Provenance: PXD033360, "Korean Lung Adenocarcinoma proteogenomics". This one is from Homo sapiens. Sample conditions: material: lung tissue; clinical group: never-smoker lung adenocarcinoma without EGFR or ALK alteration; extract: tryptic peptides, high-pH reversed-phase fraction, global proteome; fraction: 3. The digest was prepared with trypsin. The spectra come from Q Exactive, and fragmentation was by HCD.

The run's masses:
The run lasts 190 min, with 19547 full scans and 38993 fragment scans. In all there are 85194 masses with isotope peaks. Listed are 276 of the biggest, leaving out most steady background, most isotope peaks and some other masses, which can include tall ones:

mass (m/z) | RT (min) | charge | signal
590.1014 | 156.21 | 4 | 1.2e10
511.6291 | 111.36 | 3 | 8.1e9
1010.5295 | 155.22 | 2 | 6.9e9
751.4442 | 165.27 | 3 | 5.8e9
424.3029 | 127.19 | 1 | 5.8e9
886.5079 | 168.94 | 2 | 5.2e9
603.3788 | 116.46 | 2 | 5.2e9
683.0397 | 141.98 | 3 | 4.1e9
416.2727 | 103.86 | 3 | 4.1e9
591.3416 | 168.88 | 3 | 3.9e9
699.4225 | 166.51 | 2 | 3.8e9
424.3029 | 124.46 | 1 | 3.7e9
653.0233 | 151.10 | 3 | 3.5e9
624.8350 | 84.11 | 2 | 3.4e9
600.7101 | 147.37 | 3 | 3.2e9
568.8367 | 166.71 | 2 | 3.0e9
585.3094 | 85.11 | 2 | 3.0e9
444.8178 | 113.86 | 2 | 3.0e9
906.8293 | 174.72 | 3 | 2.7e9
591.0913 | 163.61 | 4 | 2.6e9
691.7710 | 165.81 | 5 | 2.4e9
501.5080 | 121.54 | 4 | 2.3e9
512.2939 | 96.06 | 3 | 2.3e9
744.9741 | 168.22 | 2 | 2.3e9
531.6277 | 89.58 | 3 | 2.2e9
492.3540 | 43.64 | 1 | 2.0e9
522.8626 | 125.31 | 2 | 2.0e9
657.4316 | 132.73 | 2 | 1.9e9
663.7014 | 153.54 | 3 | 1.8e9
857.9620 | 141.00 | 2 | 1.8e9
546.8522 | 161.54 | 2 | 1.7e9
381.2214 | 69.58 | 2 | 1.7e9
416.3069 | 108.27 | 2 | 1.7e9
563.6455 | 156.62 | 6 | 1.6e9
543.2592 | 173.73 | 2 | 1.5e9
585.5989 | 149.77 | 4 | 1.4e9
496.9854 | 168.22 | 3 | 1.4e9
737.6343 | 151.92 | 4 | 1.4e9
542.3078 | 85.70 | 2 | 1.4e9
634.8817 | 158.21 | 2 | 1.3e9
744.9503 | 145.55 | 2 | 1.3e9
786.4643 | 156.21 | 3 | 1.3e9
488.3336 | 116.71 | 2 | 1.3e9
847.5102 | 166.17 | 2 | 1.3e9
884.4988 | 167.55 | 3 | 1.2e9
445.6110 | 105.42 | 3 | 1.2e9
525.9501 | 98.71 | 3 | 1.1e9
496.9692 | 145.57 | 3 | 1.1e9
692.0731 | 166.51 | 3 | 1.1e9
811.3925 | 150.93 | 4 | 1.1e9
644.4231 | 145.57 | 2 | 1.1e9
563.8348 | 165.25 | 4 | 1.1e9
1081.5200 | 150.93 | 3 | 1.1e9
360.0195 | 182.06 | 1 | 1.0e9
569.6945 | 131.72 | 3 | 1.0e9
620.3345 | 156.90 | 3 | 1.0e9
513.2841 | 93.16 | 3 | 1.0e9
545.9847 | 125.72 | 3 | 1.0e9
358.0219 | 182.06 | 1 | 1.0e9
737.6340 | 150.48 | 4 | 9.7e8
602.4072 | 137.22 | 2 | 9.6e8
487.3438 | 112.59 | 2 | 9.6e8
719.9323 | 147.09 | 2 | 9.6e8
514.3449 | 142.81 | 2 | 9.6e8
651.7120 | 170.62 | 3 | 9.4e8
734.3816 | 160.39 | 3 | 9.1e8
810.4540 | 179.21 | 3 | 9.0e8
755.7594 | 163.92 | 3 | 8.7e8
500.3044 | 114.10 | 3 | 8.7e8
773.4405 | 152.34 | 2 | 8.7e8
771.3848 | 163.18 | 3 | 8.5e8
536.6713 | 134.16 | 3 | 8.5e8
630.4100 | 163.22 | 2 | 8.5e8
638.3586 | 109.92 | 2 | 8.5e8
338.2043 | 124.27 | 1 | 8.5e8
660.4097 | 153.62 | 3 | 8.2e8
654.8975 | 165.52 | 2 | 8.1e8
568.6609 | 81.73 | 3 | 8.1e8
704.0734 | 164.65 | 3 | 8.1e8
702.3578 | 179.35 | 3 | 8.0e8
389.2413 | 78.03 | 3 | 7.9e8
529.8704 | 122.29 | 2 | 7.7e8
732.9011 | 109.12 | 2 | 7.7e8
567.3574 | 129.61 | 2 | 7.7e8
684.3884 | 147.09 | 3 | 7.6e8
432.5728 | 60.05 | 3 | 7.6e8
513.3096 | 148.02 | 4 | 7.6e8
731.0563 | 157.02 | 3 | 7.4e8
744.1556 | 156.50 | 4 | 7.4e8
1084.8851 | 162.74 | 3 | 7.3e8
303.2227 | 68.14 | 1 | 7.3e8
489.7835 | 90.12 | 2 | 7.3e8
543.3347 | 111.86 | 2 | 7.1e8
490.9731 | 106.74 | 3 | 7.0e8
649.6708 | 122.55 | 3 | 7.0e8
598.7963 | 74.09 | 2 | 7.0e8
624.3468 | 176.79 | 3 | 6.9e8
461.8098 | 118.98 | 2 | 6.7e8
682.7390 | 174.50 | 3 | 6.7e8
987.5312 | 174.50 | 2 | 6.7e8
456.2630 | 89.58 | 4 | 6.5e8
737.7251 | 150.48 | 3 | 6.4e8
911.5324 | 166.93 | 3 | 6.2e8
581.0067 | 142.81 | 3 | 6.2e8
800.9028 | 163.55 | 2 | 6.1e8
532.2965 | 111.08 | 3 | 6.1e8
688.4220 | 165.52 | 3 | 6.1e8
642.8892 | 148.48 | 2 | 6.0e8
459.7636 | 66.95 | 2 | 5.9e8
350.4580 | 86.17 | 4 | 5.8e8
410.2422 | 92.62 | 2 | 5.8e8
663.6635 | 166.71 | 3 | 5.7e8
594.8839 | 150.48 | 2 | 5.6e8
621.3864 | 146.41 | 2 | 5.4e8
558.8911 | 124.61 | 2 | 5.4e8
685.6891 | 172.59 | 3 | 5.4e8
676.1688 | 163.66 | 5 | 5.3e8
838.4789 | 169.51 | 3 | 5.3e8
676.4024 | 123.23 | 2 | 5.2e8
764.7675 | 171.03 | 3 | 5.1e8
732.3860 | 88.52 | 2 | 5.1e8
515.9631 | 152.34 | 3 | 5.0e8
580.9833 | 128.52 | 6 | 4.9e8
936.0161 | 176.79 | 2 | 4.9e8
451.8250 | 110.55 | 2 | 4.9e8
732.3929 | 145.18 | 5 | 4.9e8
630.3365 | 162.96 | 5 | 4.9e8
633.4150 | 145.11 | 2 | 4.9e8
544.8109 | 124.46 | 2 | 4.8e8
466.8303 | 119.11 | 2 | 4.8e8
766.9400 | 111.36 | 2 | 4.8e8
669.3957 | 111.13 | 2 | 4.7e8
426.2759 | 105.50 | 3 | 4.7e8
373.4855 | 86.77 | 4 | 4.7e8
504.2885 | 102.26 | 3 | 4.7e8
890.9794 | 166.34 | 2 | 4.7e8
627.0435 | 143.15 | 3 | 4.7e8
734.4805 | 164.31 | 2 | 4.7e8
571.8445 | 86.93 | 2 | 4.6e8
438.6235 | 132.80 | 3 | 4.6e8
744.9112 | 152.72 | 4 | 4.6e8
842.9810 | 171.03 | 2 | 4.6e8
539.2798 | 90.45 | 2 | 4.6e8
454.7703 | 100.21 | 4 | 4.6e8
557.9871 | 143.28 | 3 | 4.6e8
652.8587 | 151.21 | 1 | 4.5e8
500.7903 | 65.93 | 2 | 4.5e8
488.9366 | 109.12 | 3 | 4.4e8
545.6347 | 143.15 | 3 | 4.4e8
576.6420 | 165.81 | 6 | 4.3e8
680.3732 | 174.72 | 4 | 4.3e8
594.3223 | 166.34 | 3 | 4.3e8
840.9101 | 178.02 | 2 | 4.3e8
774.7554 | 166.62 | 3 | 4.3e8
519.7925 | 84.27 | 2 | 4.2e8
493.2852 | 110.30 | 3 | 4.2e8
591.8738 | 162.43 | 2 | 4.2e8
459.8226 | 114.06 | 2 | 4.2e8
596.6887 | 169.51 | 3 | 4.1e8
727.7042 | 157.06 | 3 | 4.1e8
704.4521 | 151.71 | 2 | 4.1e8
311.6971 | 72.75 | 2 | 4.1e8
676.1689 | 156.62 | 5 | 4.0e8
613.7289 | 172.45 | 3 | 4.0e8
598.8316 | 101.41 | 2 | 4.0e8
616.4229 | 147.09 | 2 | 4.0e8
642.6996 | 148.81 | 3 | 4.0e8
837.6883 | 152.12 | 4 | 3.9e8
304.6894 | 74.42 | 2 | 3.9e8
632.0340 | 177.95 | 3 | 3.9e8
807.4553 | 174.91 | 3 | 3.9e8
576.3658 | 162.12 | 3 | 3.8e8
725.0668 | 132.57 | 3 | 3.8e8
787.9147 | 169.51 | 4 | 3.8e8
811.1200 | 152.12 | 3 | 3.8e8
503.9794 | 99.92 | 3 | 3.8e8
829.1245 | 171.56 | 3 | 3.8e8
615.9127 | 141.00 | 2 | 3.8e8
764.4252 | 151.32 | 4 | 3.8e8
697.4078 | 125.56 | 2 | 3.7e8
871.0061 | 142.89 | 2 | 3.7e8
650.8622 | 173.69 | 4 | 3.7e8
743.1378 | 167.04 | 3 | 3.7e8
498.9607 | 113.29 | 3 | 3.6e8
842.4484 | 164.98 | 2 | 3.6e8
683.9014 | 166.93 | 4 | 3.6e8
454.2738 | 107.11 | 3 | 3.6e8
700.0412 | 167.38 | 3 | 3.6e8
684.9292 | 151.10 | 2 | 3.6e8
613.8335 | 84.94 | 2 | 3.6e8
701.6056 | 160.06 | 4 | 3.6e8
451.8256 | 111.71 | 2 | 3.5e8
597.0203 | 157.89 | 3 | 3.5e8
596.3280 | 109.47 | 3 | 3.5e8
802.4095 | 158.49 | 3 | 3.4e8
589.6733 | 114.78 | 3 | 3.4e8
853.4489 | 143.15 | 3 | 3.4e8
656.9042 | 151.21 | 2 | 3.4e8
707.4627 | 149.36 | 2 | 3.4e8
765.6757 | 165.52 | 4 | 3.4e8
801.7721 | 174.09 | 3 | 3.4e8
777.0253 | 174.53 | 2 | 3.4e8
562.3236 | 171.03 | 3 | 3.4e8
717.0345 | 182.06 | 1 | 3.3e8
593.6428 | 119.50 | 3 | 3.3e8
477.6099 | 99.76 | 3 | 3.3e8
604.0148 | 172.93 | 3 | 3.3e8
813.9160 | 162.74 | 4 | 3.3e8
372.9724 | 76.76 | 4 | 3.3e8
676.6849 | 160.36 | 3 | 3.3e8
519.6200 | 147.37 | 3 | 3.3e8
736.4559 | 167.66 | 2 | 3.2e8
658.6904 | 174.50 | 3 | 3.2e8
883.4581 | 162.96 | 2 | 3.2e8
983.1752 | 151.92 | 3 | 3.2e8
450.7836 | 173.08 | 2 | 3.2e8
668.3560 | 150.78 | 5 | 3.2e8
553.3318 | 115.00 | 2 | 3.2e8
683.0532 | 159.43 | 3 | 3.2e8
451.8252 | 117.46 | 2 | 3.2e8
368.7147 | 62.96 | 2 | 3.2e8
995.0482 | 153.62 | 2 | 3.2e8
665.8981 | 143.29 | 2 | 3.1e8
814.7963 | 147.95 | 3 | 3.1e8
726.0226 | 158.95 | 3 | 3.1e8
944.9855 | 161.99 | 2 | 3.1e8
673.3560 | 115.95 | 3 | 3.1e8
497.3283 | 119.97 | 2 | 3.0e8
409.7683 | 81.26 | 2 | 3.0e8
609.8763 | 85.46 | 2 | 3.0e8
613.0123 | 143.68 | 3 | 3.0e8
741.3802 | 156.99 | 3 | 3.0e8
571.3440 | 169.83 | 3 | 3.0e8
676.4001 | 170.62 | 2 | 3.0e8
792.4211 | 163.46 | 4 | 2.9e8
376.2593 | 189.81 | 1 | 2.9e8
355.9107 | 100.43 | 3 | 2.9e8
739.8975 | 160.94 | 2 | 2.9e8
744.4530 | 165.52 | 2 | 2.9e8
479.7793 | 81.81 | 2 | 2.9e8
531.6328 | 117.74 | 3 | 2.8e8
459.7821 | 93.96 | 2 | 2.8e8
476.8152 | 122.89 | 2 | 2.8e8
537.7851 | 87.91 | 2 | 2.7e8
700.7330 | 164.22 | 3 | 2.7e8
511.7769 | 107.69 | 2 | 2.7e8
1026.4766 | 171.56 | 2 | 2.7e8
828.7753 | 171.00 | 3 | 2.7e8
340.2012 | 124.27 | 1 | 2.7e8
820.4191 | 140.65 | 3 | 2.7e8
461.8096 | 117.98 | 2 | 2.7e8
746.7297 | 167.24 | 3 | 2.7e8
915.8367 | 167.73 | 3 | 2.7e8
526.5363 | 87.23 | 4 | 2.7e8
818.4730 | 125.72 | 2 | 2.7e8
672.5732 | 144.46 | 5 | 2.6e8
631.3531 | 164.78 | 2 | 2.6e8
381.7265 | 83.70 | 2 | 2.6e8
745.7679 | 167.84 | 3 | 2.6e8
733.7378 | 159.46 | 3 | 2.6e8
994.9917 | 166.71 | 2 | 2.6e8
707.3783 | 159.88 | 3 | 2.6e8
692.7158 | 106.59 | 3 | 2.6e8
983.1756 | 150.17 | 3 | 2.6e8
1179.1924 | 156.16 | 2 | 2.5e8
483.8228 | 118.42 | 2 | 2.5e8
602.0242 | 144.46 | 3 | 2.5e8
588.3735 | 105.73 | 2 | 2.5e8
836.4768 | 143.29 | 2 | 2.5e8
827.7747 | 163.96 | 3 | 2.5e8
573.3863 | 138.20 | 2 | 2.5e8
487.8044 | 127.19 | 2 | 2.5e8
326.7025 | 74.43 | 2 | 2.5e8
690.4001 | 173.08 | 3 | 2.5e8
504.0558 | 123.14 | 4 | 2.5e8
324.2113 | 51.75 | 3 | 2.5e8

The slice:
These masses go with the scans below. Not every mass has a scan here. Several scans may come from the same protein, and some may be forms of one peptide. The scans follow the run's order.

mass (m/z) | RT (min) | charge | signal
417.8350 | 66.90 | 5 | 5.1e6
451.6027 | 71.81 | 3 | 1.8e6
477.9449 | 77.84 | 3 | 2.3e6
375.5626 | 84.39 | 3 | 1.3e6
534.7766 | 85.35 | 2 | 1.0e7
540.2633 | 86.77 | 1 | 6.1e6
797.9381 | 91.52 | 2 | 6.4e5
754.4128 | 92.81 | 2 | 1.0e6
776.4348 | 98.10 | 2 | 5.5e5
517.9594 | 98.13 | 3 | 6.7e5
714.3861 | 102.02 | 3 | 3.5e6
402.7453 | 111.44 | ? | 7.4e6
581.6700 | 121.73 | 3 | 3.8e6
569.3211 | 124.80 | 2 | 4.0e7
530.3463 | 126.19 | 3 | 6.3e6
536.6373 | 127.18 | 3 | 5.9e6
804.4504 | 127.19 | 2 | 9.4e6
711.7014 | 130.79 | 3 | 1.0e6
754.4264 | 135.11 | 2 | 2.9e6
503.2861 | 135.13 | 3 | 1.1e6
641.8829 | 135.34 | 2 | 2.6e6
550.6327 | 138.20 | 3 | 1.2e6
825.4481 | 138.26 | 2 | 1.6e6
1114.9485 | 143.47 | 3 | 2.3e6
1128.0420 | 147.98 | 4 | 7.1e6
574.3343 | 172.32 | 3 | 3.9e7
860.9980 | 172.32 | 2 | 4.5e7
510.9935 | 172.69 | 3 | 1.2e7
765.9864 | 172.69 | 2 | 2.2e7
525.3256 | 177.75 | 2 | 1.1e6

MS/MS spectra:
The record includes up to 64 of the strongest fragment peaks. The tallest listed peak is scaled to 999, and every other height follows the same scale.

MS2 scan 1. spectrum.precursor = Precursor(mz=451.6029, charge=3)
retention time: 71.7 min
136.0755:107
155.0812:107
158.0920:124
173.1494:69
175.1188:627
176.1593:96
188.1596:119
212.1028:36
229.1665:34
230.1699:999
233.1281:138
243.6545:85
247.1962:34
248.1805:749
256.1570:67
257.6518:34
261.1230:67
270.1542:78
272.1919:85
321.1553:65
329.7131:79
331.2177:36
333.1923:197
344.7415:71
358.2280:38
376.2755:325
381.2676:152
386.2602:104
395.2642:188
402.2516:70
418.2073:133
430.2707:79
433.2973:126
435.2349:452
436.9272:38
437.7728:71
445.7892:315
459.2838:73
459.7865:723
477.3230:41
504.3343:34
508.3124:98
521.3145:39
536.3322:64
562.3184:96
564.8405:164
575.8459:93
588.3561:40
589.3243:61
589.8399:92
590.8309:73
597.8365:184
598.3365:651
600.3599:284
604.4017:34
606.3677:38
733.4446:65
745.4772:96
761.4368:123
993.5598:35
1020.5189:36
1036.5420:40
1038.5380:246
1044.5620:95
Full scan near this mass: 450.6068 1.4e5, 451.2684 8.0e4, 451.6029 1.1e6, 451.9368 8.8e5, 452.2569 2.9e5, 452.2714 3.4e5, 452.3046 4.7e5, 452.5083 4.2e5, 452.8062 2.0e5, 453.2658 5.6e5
Putative IDs:
- [TMT6plex]-TK[TMT6plex]TEPYR	0.99
Peak labels:
mz,ion
230.1699,cleaved tag
459.7865,b4++
175.1188,y1+
435.2349,y3+
395.2642,b3++
418.2073,y3-NH3+
158.0920,y1-NH3+
136.0755,Y immonium
386.2602,b3-H2O++
508.3124,b5++
589.8399,b6++
344.7415,b2++
321.1553,y2-NH3+
588.3561,int. K[TMT6plex]TE
331.2177,b1+

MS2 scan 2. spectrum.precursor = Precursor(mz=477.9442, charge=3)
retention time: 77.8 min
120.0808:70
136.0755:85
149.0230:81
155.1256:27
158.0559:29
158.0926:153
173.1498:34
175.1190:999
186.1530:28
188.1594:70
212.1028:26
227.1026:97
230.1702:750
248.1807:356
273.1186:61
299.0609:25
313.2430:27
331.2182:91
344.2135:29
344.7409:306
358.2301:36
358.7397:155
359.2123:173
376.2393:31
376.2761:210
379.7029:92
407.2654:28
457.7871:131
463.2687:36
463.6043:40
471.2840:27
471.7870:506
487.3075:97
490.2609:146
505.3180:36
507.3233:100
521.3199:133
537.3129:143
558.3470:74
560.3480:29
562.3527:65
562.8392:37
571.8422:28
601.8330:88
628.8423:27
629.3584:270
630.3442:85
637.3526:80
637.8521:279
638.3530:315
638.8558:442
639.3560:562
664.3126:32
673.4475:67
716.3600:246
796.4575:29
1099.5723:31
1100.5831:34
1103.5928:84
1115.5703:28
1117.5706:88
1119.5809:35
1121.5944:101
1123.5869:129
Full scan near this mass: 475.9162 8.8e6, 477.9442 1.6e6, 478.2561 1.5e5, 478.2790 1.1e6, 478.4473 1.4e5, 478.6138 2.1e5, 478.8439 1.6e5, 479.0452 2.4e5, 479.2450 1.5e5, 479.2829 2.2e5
Putative IDs:
- [TMT6plex]-EK[TMT6plex]PEVTDR	0.99
Peak labels:
mz,ion
175.1190,y1+
230.1702,cleaved tag
471.7870,b4++
629.3584,b7++
716.3600,y6+
359.2123,b1+
358.7397,b2++
158.0926,y1-NH3+
490.2609,y4+
537.3129,y7++
521.3199,b5++
331.2182,a1+
273.1186,y2-NH3+
562.8392,b6-H2O++
463.2687,b4-NH3++
571.8422,b6++
407.2654,b3++

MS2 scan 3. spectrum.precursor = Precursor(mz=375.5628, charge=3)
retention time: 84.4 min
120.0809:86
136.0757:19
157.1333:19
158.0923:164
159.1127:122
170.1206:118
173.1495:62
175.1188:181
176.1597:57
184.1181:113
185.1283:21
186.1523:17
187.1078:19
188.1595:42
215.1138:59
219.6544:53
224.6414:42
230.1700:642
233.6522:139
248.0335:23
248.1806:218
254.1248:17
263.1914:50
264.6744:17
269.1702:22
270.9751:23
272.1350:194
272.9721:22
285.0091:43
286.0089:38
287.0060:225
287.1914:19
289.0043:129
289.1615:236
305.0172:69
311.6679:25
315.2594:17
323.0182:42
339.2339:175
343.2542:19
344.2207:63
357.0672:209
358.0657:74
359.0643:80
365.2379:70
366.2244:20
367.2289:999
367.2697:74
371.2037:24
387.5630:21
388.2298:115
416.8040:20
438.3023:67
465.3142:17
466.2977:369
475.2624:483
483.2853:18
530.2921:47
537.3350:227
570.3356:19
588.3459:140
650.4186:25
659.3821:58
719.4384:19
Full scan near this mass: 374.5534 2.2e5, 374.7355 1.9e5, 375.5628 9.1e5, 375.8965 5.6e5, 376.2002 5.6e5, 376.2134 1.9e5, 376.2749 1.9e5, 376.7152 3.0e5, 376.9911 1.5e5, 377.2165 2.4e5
Putative IDs:
- [TMT6plex]-HVALSVGGR	0.99
Peak labels:
mz,ion
367.2289,b1+
230.1700,cleaved tag
475.2624,y5+
466.2977,b2+
289.1615,y3+
537.3350,b3+
272.1350,y3-NH3+
175.1188,y1+
339.2339,a1+
158.0923,y1-NH3+
588.3459,y6+
233.6522,b2++
159.1127,int. SV-CO
388.2298,y4+
184.1181,b1++
438.3023,a2+
215.1138,y2-NH3+
659.3821,y7+
650.4186,b4+
371.2037,y4-NH3+
269.1702,b3++
185.1283,int. AL
157.1333,int. AL-CO
570.3356,y6-H2O+
719.4384,b5-H2O+
187.1078,int. SV

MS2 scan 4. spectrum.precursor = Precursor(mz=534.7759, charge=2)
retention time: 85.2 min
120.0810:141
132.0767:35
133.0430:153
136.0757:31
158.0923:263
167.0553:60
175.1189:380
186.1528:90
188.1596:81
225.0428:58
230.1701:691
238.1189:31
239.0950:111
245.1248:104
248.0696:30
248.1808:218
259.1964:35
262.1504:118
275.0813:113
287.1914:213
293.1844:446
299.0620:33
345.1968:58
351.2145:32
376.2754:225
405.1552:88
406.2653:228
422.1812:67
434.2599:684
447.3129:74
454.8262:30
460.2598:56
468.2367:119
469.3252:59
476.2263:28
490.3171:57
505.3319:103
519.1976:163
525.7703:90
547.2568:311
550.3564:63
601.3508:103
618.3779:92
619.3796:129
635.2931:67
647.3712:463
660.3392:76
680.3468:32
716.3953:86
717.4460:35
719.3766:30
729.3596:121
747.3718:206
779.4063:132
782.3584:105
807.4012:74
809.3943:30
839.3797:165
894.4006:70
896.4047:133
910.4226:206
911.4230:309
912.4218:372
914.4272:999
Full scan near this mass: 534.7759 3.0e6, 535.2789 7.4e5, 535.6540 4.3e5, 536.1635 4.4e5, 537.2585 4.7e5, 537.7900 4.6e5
Putative IDs:
- [TMT6plex]-GFVNC[Carbamidomethyl]SR	0.95
Peak labels:
mz,ion
230.1701,cleaved tag
434.2599,b2+
647.3712,b4+
175.1189,y1+
158.0923,y1-NH3+
406.2653,a2+
287.1914,b1+
519.1976,y4-NH3+
133.0430,C(cam) immonium
120.0810,F immonium
779.4063,a5+
619.3796,a4+
262.1504,y2+
782.3584,y6+
245.1248,y2-NH3+
505.3319,a3+
525.7703,prec-H2O++
405.1552,y3-NH3+
807.4012,b5+
635.2931,y5+
422.1812,y3+
259.1964,a1+

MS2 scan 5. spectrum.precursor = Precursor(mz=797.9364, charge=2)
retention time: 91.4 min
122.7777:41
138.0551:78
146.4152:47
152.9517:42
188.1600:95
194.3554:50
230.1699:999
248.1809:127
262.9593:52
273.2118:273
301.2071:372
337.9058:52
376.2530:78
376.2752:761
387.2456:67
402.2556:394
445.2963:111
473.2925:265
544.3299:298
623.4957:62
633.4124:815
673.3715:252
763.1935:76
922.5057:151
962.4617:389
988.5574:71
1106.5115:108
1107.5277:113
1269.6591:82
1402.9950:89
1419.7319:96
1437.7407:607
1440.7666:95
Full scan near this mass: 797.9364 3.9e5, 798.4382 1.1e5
Putative IDs:
- [TMT6plex]-ATAAESSDGSIK[TMT6plex]	0.99
Peak labels:
mz,ion
230.1699,cleaved tag
633.4124,y4+
376.2752,y1+
402.2556,b2+
962.4617,b8+
301.2071,b1+
544.3299,b4+
273.2118,a1+
473.2925,b3+
673.3715,b5+
922.5057,y7+
445.2963,a3+
1106.5115,b10+

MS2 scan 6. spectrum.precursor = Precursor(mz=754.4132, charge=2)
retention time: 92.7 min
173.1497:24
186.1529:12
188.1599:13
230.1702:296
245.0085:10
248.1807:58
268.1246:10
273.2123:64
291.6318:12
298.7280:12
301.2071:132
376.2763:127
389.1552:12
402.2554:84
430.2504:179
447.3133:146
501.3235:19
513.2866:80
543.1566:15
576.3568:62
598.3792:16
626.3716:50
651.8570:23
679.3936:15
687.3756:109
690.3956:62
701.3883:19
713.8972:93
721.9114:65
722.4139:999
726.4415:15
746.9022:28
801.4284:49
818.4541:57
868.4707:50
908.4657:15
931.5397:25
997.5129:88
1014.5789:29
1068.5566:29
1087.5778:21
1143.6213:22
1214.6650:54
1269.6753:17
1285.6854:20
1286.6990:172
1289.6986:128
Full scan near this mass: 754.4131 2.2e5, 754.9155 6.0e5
Putative IDs:
- [TMT6plex]-AEM[Oxidation]LQNEAK[TMT6plex]	0.99
Peak labels:
mz,ion
722.4139,prec-CH4SO++
230.1702,cleaved tag
430.2504,b2+
447.3133,y2+
301.2071,b1+
376.2763,y1+
997.5129,b7-CH4SO+
402.2554,a2+
513.2866,b3-CH4SO+
273.2123,a1+
576.3568,y3+
690.3956,y4+
818.4541,y5+
626.3716,b4-CH4SO+
868.4707,b6-CH4SO+
801.4284,y5-NH3+
1014.5789,y7-CH4SO+
1068.5566,b8-CH4SO+
931.5397,y6+
1143.6213,y8-CH4SO+

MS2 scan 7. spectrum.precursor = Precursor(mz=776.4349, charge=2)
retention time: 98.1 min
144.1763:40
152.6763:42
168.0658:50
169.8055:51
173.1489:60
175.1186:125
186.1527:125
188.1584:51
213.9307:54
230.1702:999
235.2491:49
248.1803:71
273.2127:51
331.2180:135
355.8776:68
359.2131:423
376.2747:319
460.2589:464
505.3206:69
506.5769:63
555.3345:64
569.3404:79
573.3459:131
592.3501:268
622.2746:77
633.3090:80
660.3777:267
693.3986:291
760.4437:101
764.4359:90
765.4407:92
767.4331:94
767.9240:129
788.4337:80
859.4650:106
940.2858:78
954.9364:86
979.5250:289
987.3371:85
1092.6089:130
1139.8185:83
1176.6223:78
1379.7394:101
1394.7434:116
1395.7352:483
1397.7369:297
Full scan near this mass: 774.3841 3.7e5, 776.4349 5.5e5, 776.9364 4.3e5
Putative IDs:
- [TMT6plex]-ETISQATSEK[TMT6plex]	0.99
Peak labels:
mz,ion
230.1702,cleaved tag
460.2589,b2+
359.2131,b1+
376.2747,y1+
693.3986,y4+
979.5250,y7+
592.3501,y3+
660.3777,b4+
331.2180,a1+
573.3459,b3+
1092.6089,y8+
767.9240,prec-NH3++
859.4650,b6+
760.4437,a5+
767.4331,prec-H2O++
764.4359,y5+
788.4337,b5+
1176.6223,y9-NH3+
505.3206,y2+
555.3345,b3-H2O+

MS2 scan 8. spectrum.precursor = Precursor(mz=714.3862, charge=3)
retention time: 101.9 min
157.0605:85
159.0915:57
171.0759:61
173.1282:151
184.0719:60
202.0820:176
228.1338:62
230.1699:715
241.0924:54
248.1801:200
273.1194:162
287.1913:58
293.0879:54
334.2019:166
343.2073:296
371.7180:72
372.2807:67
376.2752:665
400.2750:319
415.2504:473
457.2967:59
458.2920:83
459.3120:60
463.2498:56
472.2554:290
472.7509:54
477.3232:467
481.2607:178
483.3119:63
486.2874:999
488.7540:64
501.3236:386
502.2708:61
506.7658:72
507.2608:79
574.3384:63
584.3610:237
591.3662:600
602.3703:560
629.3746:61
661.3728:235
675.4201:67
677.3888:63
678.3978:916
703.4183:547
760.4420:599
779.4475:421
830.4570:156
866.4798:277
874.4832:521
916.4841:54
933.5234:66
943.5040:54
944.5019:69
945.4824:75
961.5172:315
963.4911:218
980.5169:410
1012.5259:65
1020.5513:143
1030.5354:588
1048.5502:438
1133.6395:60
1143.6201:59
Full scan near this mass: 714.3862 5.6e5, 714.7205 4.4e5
Putative IDs:
- [TMT6plex]-GLTTTGNSSLNSTSNTK[TMT6plex]	0.99
Peak labels:
mz,ion
678.3978,y4+
230.1699,cleaved tag
376.2752,y1+
591.3662,y3+
760.4420,b6+
1030.5354,b9-H2O+
602.3703,b4+
703.4183,b5+
874.4832,b7+
477.3232,y2+
1048.5502,b9+
779.4475,y5+
980.5169,y7+
501.3236,b3+
400.2750,b2+
961.5172,b8+
866.4798,y6+
584.3610,b4-H2O+
661.3728,y4-NH3+
963.4911,y7-NH3+
202.0820,int. NS
273.1194,int. TGN
1020.5513,a9+
675.4201,a5+
372.2807,a2+
933.5234,a8+
483.3119,b3-H2O+
574.3384,y3-NH3+
228.1338,int. LN
459.3120,y2-H2O+
184.0719,int. NS-H2O
1143.6201,b10-H2O+
287.1913,b1+
943.5040,b8-H2O+

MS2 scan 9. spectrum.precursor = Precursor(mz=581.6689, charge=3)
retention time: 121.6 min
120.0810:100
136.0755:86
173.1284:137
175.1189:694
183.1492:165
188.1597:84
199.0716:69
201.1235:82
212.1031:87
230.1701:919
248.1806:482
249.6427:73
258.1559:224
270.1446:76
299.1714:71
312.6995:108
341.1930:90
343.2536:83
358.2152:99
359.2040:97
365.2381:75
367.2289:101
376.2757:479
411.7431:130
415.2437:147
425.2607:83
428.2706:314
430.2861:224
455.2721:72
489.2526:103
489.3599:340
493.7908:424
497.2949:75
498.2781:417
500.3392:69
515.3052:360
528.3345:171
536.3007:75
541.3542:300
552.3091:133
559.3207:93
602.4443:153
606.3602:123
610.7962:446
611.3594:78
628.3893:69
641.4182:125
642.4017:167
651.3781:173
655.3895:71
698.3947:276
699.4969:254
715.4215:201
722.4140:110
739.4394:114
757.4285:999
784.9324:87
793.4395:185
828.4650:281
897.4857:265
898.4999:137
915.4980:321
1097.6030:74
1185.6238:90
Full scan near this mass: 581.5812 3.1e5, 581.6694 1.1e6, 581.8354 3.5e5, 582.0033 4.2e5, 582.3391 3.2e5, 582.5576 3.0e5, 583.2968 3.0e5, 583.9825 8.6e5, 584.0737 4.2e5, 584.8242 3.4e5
Putative IDs:
- [TMT6plex]-PTITDASLSLPSRR	0.99
Peak labels:
mz,ion
757.4285,b5+
230.1701,cleaved tag
175.1189,y1+
493.7908,y9++
498.2781,y4-NH3+
515.3052,y4+
915.4980,b7+
428.2706,b2+
541.3542,b3+
828.4650,b6+
698.3947,y6-NH3+
897.4857,b7-H2O+
258.1559,y4++
715.4215,y6+
642.4017,b4+
173.1284,int. SL-CO
358.2152,y6++
341.1930,int. PSR
1185.6238,y11-NH3+
201.1235,int. SL
611.3594,y5-NH3+
497.2949,y4-H2O+
1097.6030,b9-H2O+
249.6427,y4-NH3++
628.3893,y5+

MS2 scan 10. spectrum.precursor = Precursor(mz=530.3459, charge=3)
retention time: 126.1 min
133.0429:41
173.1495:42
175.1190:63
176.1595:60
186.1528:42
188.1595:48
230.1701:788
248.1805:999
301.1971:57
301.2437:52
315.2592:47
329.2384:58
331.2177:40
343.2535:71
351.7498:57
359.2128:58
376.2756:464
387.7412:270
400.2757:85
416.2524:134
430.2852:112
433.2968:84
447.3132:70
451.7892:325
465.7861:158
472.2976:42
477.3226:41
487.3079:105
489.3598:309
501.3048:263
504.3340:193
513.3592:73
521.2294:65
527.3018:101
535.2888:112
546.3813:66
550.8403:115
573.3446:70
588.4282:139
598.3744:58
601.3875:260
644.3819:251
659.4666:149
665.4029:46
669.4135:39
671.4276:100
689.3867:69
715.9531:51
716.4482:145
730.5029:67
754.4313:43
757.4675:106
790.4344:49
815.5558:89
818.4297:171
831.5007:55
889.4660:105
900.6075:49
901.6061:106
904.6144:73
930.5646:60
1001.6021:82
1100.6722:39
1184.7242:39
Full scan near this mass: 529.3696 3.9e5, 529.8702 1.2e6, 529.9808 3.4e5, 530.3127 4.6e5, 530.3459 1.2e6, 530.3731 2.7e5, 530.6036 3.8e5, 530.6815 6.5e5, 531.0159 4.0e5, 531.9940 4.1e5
Putative IDs:
- [TMT6plex]-K[TMT6plex]TGNAAVIK[TMT6plex]	0.25
- [TMT6plex]-K[TMT6plex]DLDGLIK[TMT6plex]	0.05
More than one sequence is compatible with the scan.
Peak labels (best match):
mz,ion
230.1701,cleaved tag
376.2756,y1+
489.3598,y2+
501.3048,b6++
465.7861,b5++
659.4666,y4+
588.4282,y3+
550.8403,b7++
1001.6021,b6+
730.5029,y5+
930.5646,b5+
598.3744,b8-H2O++
1100.6722,b7+

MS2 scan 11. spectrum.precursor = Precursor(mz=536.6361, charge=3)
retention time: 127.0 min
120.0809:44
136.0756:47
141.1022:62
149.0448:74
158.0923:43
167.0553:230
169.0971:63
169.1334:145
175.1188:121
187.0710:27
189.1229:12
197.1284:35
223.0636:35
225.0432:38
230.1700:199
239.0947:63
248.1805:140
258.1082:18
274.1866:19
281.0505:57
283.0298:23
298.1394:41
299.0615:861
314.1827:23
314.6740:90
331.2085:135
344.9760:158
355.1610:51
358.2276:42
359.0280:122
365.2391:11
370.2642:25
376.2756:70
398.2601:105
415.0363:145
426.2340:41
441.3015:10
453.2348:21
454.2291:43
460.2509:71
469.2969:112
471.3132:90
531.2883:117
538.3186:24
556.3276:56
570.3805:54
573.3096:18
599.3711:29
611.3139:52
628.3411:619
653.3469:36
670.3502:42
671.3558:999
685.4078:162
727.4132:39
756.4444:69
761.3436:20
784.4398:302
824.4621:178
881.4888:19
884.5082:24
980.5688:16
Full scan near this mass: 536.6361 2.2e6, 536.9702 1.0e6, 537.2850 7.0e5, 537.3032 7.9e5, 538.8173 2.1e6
Putative IDs:
- [TMT6plex]-PAASDLPVPAEGVR	0.99
Peak labels:
mz,ion
671.3558,b5+
628.3411,y6+
784.4398,b6+
230.1700,cleaved tag
824.4621,y8+
169.1334,int. PV-CO
331.2085,y3+
175.1188,y1+
531.2883,y5+
469.2969,b3+
398.2601,b2+
314.6740,y6++
460.2509,y4+
756.4444,a6+
169.0971,int. PA
141.1022,int. PA-CO
556.3276,b4+
611.3139,y6-NH3+
355.1610,int. PAEG
454.2291,int. PAEGV
158.0923,y1-NH3+
298.1394,int. PAE
727.4132,y7+
653.3469,b5-H2O+
197.1284,int. PV
187.0710,int. EG
370.2642,a2+
538.3186,b4-H2O+
314.1827,y3-NH3+
881.4888,b7+
274.1866,y2+
258.1082,int. AEG
980.5688,b8+
441.3015,a3+

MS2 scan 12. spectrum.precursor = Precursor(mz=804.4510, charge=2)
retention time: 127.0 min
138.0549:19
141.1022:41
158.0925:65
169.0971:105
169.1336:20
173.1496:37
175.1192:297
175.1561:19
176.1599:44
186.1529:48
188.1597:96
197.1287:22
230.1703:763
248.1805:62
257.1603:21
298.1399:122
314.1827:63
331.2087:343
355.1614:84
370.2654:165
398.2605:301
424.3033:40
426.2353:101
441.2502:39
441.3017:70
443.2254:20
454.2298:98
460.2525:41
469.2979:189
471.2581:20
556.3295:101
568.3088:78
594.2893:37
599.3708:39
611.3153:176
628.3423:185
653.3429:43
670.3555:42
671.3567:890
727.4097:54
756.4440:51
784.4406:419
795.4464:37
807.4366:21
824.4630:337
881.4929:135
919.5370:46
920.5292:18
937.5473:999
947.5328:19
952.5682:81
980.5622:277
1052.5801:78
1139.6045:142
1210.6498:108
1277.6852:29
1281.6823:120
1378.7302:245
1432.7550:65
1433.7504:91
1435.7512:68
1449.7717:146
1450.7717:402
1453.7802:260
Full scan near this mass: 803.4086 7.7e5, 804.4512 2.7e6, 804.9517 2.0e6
The same neutral mass as scan 11, in a different charge state and at about the same time. Shared peaks include that scan's b7+, b8+, y1+, y3+, y4+, y6+, y7+ and y8+.
Putative IDs:
- [TMT6plex]-PAASDLPVPAEGVR	0.99
Peak labels:
mz,ion
937.5473,y9+
671.3567,b5+
230.1703,cleaved tag
784.4406,b6+
331.2087,y3+
824.4630,y8+
398.2605,b2+
175.1192,y1+
980.5622,b8+
469.2979,b3+
628.3423,y6+
611.3153,y6-NH3+
370.2654,a2+
1139.6045,y11+
881.4929,b7+
298.1399,int. PAE
1281.6823,y13+
1210.6498,y12+
169.0971,int. PA
556.3295,b4+
454.2298,int. PAEGV
355.1614,int. PAEG
952.5682,a8+
1052.5801,y10+
441.3017,a3+
158.0925,y1-NH3+
314.1827,y3-NH3+
727.4097,y7+
756.4440,a6+
919.5370,y9-H2O+
653.3429,b5-H2O+
141.1022,int. PA-CO
460.2525,y4+
795.4464,prec-H2O++
1277.6852,b11+
197.1287,int. PV
807.4366,y8-NH3+
257.1603,y2-NH3+
443.2254,y4-NH3+
169.1336,int. PV-CO
920.5292,y9-NH3+

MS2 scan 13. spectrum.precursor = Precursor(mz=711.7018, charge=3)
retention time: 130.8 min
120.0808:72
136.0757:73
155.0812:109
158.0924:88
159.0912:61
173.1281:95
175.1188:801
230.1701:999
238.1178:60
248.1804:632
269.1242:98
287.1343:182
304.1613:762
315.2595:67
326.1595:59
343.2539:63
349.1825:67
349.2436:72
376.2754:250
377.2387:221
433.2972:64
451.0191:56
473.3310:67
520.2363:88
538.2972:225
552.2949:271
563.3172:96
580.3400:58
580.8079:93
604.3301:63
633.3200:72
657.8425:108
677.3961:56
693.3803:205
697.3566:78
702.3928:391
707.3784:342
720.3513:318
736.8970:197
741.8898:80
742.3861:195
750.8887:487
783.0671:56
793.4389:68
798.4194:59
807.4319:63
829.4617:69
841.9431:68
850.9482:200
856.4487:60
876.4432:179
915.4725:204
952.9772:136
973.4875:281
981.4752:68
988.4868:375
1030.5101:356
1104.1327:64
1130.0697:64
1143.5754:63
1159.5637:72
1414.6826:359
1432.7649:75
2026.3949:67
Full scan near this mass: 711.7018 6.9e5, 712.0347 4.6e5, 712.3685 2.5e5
Putative IDs:
- [TMT6plex]-FWRPGTEGPGVSISEER	0.99
Peak labels:
mz,ion
230.1701,cleaved tag
175.1188,y1+
304.1613,y2+
750.8887,b12++
702.3928,b3-NH3+
1414.6826,y14+
1030.5101,y10+
707.3784,b11++
720.3513,y6+
973.4875,y9+
552.2949,b7++
377.2387,b1+
915.4725,b15++
850.9482,b14++
742.3861,b12-NH3++
287.1343,y2-NH3+
876.4432,y8+
155.0812,int. PG
657.8425,b10++
563.3172,b2+
580.8079,b8++
520.2363,y4+
158.0924,y1-NH3+
741.8898,b12-H2O++
349.2436,a1+
120.0808,F immonium
633.3200,y5+
1159.5637,y11+
841.9431,b14-H2O++
1143.5754,b8-NH3+
807.4319,b13++
159.0912,W immonium

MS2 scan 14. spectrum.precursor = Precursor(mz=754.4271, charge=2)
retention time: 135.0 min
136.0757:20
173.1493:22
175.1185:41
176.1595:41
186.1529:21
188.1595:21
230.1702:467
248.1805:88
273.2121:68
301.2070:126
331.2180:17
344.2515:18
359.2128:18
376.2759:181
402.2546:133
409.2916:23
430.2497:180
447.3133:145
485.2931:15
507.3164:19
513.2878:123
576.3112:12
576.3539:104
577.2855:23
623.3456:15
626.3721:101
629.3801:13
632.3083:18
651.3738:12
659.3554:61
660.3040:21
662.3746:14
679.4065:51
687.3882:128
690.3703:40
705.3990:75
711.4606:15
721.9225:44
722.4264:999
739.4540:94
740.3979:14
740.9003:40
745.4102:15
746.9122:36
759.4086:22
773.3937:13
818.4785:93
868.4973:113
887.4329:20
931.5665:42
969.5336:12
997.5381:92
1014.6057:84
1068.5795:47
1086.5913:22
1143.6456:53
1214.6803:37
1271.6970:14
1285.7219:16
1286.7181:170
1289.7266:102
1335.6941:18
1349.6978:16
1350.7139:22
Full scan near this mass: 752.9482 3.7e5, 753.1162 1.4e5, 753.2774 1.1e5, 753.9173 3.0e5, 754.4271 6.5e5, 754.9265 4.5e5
Putative IDs:
- [TMT6plex]-AEM[Oxidation]LLEEAK[TMT6plex]	0.99
Peak labels:
mz,ion
722.4264,prec-CH4SO++
230.1702,cleaved tag
376.2759,y1+
430.2497,b2+
447.3133,y2+
402.2546,a2+
687.3882,y4-H2O+
301.2070,b1+
513.2878,b3-CH4SO+
868.4973,b6-CH4SO+
576.3539,y3+
626.3721,b4-CH4SO+
739.4540,b5-CH4SO+
818.4785,y5+
997.5381,b7-CH4SO+
1014.6057,y7-CH4SO+
705.3990,y4+
273.2121,a1+
1143.6456,y8-CH4SO+
1068.5795,b8-CH4SO+
931.5665,y6+
690.3703,b4+
577.2855,b3+
662.3746,a4+

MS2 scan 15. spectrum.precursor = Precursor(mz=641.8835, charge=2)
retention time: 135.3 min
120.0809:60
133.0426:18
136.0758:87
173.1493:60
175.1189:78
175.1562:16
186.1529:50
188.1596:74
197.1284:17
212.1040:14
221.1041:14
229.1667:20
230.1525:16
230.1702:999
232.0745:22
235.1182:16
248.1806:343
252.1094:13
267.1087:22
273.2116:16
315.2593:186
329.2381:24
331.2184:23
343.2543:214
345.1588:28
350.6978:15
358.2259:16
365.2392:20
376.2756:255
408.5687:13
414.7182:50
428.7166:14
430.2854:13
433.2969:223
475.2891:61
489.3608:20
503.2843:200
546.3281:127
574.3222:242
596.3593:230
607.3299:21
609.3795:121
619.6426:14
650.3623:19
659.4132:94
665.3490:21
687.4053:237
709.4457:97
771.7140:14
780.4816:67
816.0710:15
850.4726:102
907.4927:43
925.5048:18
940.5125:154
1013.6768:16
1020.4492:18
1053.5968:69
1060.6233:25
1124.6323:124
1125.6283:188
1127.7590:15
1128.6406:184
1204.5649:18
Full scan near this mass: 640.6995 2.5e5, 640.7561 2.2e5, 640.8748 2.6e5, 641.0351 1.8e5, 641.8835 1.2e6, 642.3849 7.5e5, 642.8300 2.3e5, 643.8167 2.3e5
Putative IDs:
- [TMT6plex]-LC[Carbamidomethyl]ALYGK[TMT6plex]	0.99
Peak labels:
mz,ion
230.1702,cleaved tag
376.2756,y1+
574.3222,b3+
687.4053,b4+
596.3593,y3+
433.2969,y2+
343.2543,b1+
503.2843,b2+
315.2593,a1+
940.5125,y6+
546.3281,a3+
850.4726,b5+
709.4457,y4+
659.4132,a4+
136.0758,Y immonium
780.4816,y5+
475.2891,a2+
907.4927,b6+
345.1588,int. C[Carbamidomethyl]AL
232.0745,int. C[Carbamidomethyl]A
133.0426,C(cam) immonium

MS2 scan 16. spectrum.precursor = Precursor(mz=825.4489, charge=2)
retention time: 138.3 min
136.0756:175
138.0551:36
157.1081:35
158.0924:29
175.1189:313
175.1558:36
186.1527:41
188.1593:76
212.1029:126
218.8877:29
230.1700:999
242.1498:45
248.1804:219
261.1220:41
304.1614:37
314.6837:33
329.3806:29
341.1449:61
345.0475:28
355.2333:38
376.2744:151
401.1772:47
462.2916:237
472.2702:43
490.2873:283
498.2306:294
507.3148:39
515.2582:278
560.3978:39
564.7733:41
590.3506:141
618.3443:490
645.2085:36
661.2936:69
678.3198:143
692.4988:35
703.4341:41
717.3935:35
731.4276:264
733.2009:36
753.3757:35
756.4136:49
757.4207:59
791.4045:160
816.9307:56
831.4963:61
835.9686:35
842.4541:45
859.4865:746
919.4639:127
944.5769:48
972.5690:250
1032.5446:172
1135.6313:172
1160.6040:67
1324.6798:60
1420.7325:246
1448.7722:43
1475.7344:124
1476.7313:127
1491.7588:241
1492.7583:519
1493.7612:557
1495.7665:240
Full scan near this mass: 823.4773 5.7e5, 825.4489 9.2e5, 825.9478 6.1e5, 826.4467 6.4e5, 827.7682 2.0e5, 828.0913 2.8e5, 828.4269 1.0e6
Putative IDs:
- [TMT6plex]-PYQLQIYPNER	0.99
Peak labels:
mz,ion
230.1700,cleaved tag
859.4865,b5+
618.3443,b3+
175.1189,y1+
498.2306,y4-NH3+
490.2873,b2+
515.2582,y4+
731.4276,b4+
972.5690,b6+
462.2916,a2+
136.0756,Y immonium
1032.5446,y8+
1135.6313,b7+
791.4045,y6+
678.3198,y5+
590.3506,a3+
919.4639,y7+
212.1029,int. PN
661.2936,y5-NH3+
1160.6040,y9+
831.4963,a5+
341.1449,int. PNE
816.9307,prec-NH3++
944.5769,a6+
401.1772,y3-NH3+
842.4541,b5-NH3+
242.1498,int. QL
472.2702,b2-H2O+
261.1220,int. YP
703.4341,a4+
355.2333,int. LQI
304.1614,y2+
157.1081,y1-H2O+
158.0924,y1-NH3+

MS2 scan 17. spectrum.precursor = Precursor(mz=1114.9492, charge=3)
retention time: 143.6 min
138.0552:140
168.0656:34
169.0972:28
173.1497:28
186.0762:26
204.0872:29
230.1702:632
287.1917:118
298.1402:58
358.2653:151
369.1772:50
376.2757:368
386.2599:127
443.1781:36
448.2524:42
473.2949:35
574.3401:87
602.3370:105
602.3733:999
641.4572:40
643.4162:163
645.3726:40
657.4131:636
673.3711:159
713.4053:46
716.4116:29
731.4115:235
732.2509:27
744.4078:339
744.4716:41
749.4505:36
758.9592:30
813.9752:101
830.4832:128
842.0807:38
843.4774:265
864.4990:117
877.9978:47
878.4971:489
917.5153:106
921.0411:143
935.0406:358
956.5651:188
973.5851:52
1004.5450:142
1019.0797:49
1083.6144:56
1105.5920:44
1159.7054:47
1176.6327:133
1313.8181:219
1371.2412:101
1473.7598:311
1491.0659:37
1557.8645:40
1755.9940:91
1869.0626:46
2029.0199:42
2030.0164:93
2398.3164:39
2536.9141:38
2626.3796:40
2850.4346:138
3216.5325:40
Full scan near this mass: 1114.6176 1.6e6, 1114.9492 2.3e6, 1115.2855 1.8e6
Putative IDs:
- [TMT6plex]-GVSEAAVLK[TMT6plex]PSEELPAEATSSVEPEK[TMT6plex] at M+1	0.99
Peak labels:
mz,ion
602.3733,y3+
657.4131,b9++
230.1702,cleaved tag
878.4971,b13++
376.2757,y1+
935.0406,b14++
744.4078,b6+
1473.7598,y12+
843.4774,b7+
731.4115,y4+
1313.8181,b9+
956.5651,b8+
673.3711,b5+
358.2653,a2+
1004.5450,y7+
1176.6327,y9+
830.4832,y5+
386.2599,b2+
287.1917,b1+
917.5153,y6+
602.3370,b4+
813.9752,b12++
2030.0164,y17+ 13C
1755.9940,b13+
574.3401,a4+
298.1402,int. PAE
1083.6144,b17++
369.1772,int. PAEA
1019.0797,b16++
1869.0626,b14+
713.4053,y4-H2O+
1105.5920,y8+
2029.0199,y17+
641.4572,int. AVLK[TMT6plex]
645.3726,a5+
749.4505,b11++
443.1781,int. PSEE
473.2949,b3+
716.4116,a6+
169.0972,int. PA

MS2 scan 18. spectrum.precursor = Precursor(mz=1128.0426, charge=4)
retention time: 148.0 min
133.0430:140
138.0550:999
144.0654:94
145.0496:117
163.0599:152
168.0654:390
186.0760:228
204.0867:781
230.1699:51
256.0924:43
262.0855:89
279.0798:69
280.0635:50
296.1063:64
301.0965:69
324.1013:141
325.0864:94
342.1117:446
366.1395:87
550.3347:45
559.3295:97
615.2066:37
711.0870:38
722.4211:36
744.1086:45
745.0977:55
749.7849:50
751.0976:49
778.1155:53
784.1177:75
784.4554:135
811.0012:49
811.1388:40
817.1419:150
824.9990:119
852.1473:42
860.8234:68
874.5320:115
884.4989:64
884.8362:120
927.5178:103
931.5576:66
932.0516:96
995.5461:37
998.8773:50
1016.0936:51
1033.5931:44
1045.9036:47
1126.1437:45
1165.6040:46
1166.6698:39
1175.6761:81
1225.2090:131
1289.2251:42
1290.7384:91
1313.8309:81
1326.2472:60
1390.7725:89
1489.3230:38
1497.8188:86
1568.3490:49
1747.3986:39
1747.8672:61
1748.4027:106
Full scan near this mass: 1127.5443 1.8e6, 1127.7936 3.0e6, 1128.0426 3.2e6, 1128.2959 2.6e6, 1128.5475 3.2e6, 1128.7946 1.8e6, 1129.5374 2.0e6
Putative IDs: no reliable match

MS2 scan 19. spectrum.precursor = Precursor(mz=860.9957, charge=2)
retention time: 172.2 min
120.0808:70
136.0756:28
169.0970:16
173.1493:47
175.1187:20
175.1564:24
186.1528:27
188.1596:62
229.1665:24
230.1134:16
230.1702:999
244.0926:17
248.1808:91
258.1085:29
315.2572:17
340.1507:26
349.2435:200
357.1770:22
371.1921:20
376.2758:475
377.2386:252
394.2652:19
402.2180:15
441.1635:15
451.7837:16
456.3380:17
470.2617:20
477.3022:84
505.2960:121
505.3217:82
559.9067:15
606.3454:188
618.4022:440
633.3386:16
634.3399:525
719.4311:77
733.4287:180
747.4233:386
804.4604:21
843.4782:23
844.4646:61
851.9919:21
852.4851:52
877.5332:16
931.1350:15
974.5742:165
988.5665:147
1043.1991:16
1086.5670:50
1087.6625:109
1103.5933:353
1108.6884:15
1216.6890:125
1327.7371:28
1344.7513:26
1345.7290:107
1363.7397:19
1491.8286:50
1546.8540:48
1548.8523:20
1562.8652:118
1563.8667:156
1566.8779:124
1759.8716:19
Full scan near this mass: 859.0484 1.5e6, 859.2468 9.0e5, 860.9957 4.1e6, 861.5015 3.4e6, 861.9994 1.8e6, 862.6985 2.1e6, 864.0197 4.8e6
Putative IDs:
- [TMT6plex]-FQELLQDLEK[TMT6plex]	0.99
Peak labels:
mz,ion
230.1702,cleaved tag
634.3399,b3+
376.2758,y1+
618.4022,y3+
747.4233,b4+
1103.5933,b7+
377.2386,b1+
349.2435,a1+
606.3454,a3+
733.4287,y4+
974.5742,y6+
988.5665,b6+
505.2960,b2+
1087.6625,y7+
1345.7290,b9+
477.3022,a2+
505.3217,y2+
719.4311,a4+
120.0808,F immonium
844.4646,y5-NH3+
852.4851,prec-NH3++
1086.5670,b7-NH3+
258.1085,int. QE
1327.7371,y9-NH3+
1344.7513,y9+
843.4782,b5-NH3+
357.1770,int. LQD
851.9919,prec-H2O++
371.1921,int. QEL
470.2617,int. LLQD
244.0926,int. QD
230.1134,int. QE-CO

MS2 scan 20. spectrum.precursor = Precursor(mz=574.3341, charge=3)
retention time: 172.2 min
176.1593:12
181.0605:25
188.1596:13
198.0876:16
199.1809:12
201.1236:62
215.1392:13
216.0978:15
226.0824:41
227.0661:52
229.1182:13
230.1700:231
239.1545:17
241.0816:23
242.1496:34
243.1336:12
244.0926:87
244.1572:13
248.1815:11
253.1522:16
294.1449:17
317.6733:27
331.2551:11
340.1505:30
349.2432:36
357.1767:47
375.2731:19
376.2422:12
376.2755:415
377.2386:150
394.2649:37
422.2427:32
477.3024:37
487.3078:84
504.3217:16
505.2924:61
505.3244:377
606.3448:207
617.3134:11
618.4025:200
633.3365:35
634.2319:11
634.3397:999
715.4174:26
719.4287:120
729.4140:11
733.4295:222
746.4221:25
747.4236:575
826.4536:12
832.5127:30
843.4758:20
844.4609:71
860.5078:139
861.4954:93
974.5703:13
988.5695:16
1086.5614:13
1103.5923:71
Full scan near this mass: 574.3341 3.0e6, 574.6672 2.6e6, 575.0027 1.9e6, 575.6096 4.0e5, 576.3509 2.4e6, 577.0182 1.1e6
The same neutral mass as scan 19, in a different charge state and at about the same time. Shared peaks include that scan's b3+, b4+, b6+, b7+, y1+, y3+, y4+ and y6+.
Putative IDs:
- [TMT6plex]-FQELLQDLEK[TMT6plex]	0.99
Peak labels:
mz,ion
634.3397,b3+
747.4236,b4+
376.2755,y1+
230.1700,cleaved tag
733.4295,y4+
606.3448,a3+
618.4025,y3+
377.2386,b1+
860.5078,b5+
719.4287,a4+
861.4954,y5+
244.0926,int. QD
487.3078,y2-H2O+
1103.5923,b7+
844.4609,y5-NH3+
201.1236,int. DL-CO
505.2924,b2+
357.1767,int. LQD
477.3024,a2+
349.2432,a1+
242.1496,int. LQ
422.2427,y5-H2O++
832.5127,a5+
715.4174,y4-H2O+
843.4758,b5-NH3+
988.5695,b6+
216.0978,int. QD-CO
244.1572,y2-H2O++
974.5703,y6+
229.1182,int. DL
215.1392,int. EL-CO
1086.5614,b7-NH3+
243.1336,int. EL
617.3134,b3-NH3+
729.4140,b4-H2O+

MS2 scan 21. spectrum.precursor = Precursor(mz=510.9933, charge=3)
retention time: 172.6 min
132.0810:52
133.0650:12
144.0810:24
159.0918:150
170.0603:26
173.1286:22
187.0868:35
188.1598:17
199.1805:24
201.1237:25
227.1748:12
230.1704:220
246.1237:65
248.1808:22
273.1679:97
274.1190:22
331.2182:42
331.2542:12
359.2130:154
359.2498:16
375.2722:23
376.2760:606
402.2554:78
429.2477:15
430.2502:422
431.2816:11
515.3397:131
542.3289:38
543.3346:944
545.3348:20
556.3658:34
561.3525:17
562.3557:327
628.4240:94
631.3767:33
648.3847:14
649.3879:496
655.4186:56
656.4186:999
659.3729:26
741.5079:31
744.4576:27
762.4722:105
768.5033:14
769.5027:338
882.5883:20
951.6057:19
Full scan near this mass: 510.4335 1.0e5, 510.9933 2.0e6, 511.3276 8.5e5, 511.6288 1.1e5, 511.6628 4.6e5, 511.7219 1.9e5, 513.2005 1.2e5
Putative IDs:
- [TMT6plex]-EALLLLSWK[TMT6plex]	0.99
Peak labels:
mz,ion
656.4186,b4+
543.3346,b3+
376.2760,y1+
649.3879,y3+
430.2502,b2+
769.5027,b5+
562.3557,y2+
230.1704,cleaved tag
359.2130,b1+
159.0918,W immonium
515.3397,a3+
762.4722,y4+
273.1679,y2-NH3++
628.4240,a4+
402.2554,a2+
246.1237,int. SW-CO
331.2182,a1+
631.3767,y3-H2O+
741.5079,a5+
744.4576,y4-H2O+
201.1237,int. LS
199.1805,int. LL-CO
274.1190,int. SW
173.1286,int. LS-CO
882.5883,b6+
545.3348,y2-NH3+
951.6057,b7-H2O+
359.2498,y1-NH3+
227.1748,int. LL

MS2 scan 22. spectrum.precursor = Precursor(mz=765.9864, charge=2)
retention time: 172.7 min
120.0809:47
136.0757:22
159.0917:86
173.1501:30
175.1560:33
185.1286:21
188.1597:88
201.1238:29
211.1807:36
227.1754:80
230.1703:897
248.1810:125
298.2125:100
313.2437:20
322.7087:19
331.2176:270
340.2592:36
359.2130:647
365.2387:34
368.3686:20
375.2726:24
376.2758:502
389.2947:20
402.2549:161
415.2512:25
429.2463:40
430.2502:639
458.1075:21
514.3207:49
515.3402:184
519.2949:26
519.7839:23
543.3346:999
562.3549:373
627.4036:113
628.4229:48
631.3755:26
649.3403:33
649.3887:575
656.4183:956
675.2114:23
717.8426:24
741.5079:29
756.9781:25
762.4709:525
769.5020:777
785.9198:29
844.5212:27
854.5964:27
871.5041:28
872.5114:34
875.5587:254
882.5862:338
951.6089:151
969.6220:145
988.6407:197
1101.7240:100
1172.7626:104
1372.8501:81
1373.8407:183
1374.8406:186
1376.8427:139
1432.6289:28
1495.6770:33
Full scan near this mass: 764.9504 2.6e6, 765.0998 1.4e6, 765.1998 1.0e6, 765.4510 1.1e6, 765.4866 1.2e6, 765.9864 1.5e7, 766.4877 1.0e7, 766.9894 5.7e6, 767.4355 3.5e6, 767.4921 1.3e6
The same neutral mass as scan 21, at another charge and at about the same time. Shared peaks include scan 21's b3+, b4+, b5+, b6+, y1+, y2+, y3+ and y4+.
Putative IDs:
- [TMT6plex]-EALLLLSWK[TMT6plex]	0.99
Peak labels:
mz,ion
543.3346,b3+
656.4183,b4+
230.1703,cleaved tag
769.5020,b5+
359.2130,b1+
430.2502,b2+
649.3887,y3+
762.4709,y4+
376.2758,y1+
562.3549,y2+
882.5862,b6+
331.2176,a1+
875.5587,y5+
988.6407,y6+
515.3402,a3+
402.2549,a2+
951.6089,b7-H2O+
969.6220,b7+
1172.7626,y8+
1101.7240,y7+
298.2125,int. ALL
159.0917,W immonium
227.1754,int. LL
628.4229,a4+
340.2592,int. LLL
741.5079,a5+
201.1238,int. LS
854.5964,a6+
631.3755,y3-H2O+
756.9781,prec-H2O++
185.1286,int. AL

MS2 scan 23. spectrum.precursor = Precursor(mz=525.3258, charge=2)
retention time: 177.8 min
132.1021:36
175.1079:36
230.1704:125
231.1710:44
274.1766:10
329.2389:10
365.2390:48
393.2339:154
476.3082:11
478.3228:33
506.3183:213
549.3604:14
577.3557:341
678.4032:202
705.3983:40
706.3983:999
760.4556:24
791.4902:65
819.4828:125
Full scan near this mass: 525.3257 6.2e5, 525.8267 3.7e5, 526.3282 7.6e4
Putative IDs:
- [TMT6plex]-YLAEIVL	0.99
Peak labels:
mz,ion
706.3983,b4+
577.3557,b3+
506.3183,b2+
678.4032,a4+
393.2339,b1+
230.1704,cleaved tag
819.4828,b5+
791.4902,a5+
365.2390,a1+
231.1710,y2+
132.1021,y1+
478.3228,a2+
549.3604,a3+

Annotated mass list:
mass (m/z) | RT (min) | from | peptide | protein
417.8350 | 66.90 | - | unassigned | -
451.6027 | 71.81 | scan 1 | [TMT6plex]-TK[TMT6plex]TEPYR | GALNT7
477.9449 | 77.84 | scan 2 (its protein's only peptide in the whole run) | [TMT6plex]-EK[TMT6plex]PEVTDR | SCAF4 (rests on one peptide)
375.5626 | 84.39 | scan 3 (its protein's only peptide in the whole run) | [TMT6plex]-HVALSVGGR | NUDCD2 (rests on one peptide)
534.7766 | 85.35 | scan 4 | [TMT6plex]-GFVNC[Carbamidomethyl]SR | EPX
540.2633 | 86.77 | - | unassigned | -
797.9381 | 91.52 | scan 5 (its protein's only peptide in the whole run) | [TMT6plex]-ATAAESSDGSIK[TMT6plex] | KALRN (rests on one peptide)
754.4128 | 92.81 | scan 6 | [TMT6plex]-AEM[Oxidation]LQNEAK[TMT6plex] | LAMB1
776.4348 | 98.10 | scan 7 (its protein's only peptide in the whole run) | [TMT6plex]-ETISQATSEK[TMT6plex] | CEP97 (rests on one peptide)
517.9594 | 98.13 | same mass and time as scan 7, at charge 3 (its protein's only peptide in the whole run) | [TMT6plex]-ETISQATSEK[TMT6plex] | CEP97 (rests on one peptide)
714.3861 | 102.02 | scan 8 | [TMT6plex]-GLTTTGNSSLNSTSNTK[TMT6plex] | ZFR
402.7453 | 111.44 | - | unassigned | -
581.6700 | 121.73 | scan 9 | [TMT6plex]-PTITDASLSLPSRR | CALD1
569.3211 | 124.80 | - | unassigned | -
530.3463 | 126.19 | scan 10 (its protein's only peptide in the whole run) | [TMT6plex]-K[TMT6plex]TGNAAVIK[TMT6plex] (only a guess) | MTUS1, if the peptide is right (rests on one peptide)
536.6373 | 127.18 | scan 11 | [TMT6plex]-PAASDLPVPAEGVR | CALD1
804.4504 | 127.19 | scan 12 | [TMT6plex]-PAASDLPVPAEGVR | CALD1
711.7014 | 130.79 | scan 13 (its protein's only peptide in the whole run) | [TMT6plex]-FWRPGTEGPGVSISEER | DHX35 (rests on one peptide)
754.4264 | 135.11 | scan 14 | [TMT6plex]-AEM[Oxidation]LLEEAK[TMT6plex] | LAMB1
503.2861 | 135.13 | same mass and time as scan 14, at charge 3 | [TMT6plex]-AEM[Oxidation]LLEEAK[TMT6plex] | LAMB1
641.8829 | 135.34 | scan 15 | [TMT6plex]-LC[Carbamidomethyl]ALYGK[TMT6plex] | OSBPL1A
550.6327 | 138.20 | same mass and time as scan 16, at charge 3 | [TMT6plex]-PYQLQIYPNER | DPP9
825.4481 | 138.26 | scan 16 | [TMT6plex]-PYQLQIYPNER | DPP9
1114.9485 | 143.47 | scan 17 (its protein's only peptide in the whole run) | [TMT6plex]-GVSEAAVLK[TMT6plex]PSEELPAEATSSVEPEK[TMT6plex] at M+1 | SCAF4 (rests on one peptide)
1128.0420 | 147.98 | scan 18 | unassigned | -
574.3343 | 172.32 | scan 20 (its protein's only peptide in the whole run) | [TMT6plex]-FQELLQDLEK[TMT6plex] | GADD45GIP1 (rests on one peptide)
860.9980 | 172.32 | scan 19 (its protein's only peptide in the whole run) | [TMT6plex]-FQELLQDLEK[TMT6plex] | GADD45GIP1 (rests on one peptide)
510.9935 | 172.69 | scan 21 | [TMT6plex]-EALLLLSWK[TMT6plex] | DPP9
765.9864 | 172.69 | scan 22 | [TMT6plex]-EALLLLSWK[TMT6plex] | DPP9
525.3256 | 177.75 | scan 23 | [TMT6plex]-YLAEIVL | GALNT7

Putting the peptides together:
- Scans 1 and 23: 2 peptides of N-acetylgalactosaminyltransferase 7 (GALNT7, Q86SF2). These scans cover residues 238-244 and 377-383 of its 657 residues.
- Scans 2 and 17: 2 peptides of SR-related and CTD-associated factor 4 (SCAF4, O95104). These scans cover residues 1079-1086 and 1112-1137 of its 1147 residues.
- Scans 6 and 14: 2 peptides of Laminin subunit beta-1 (LAMB1, P07942). These scans cover residues 1571-1579 and 1719-1727 of its 1786 residues.
- Scans 9, 11 and 12: 2 peptides of Caldesmon (CALD1, Q05682). These scans cover residues 123-136 and 697-710 of its 793 residues.
- Scans 16, 21 and 22: 2 peptides of Dipeptidyl peptidase 9 (DPP9, Q86TI2). These scans cover residues 98-106 and 829-839 of its 863 residues.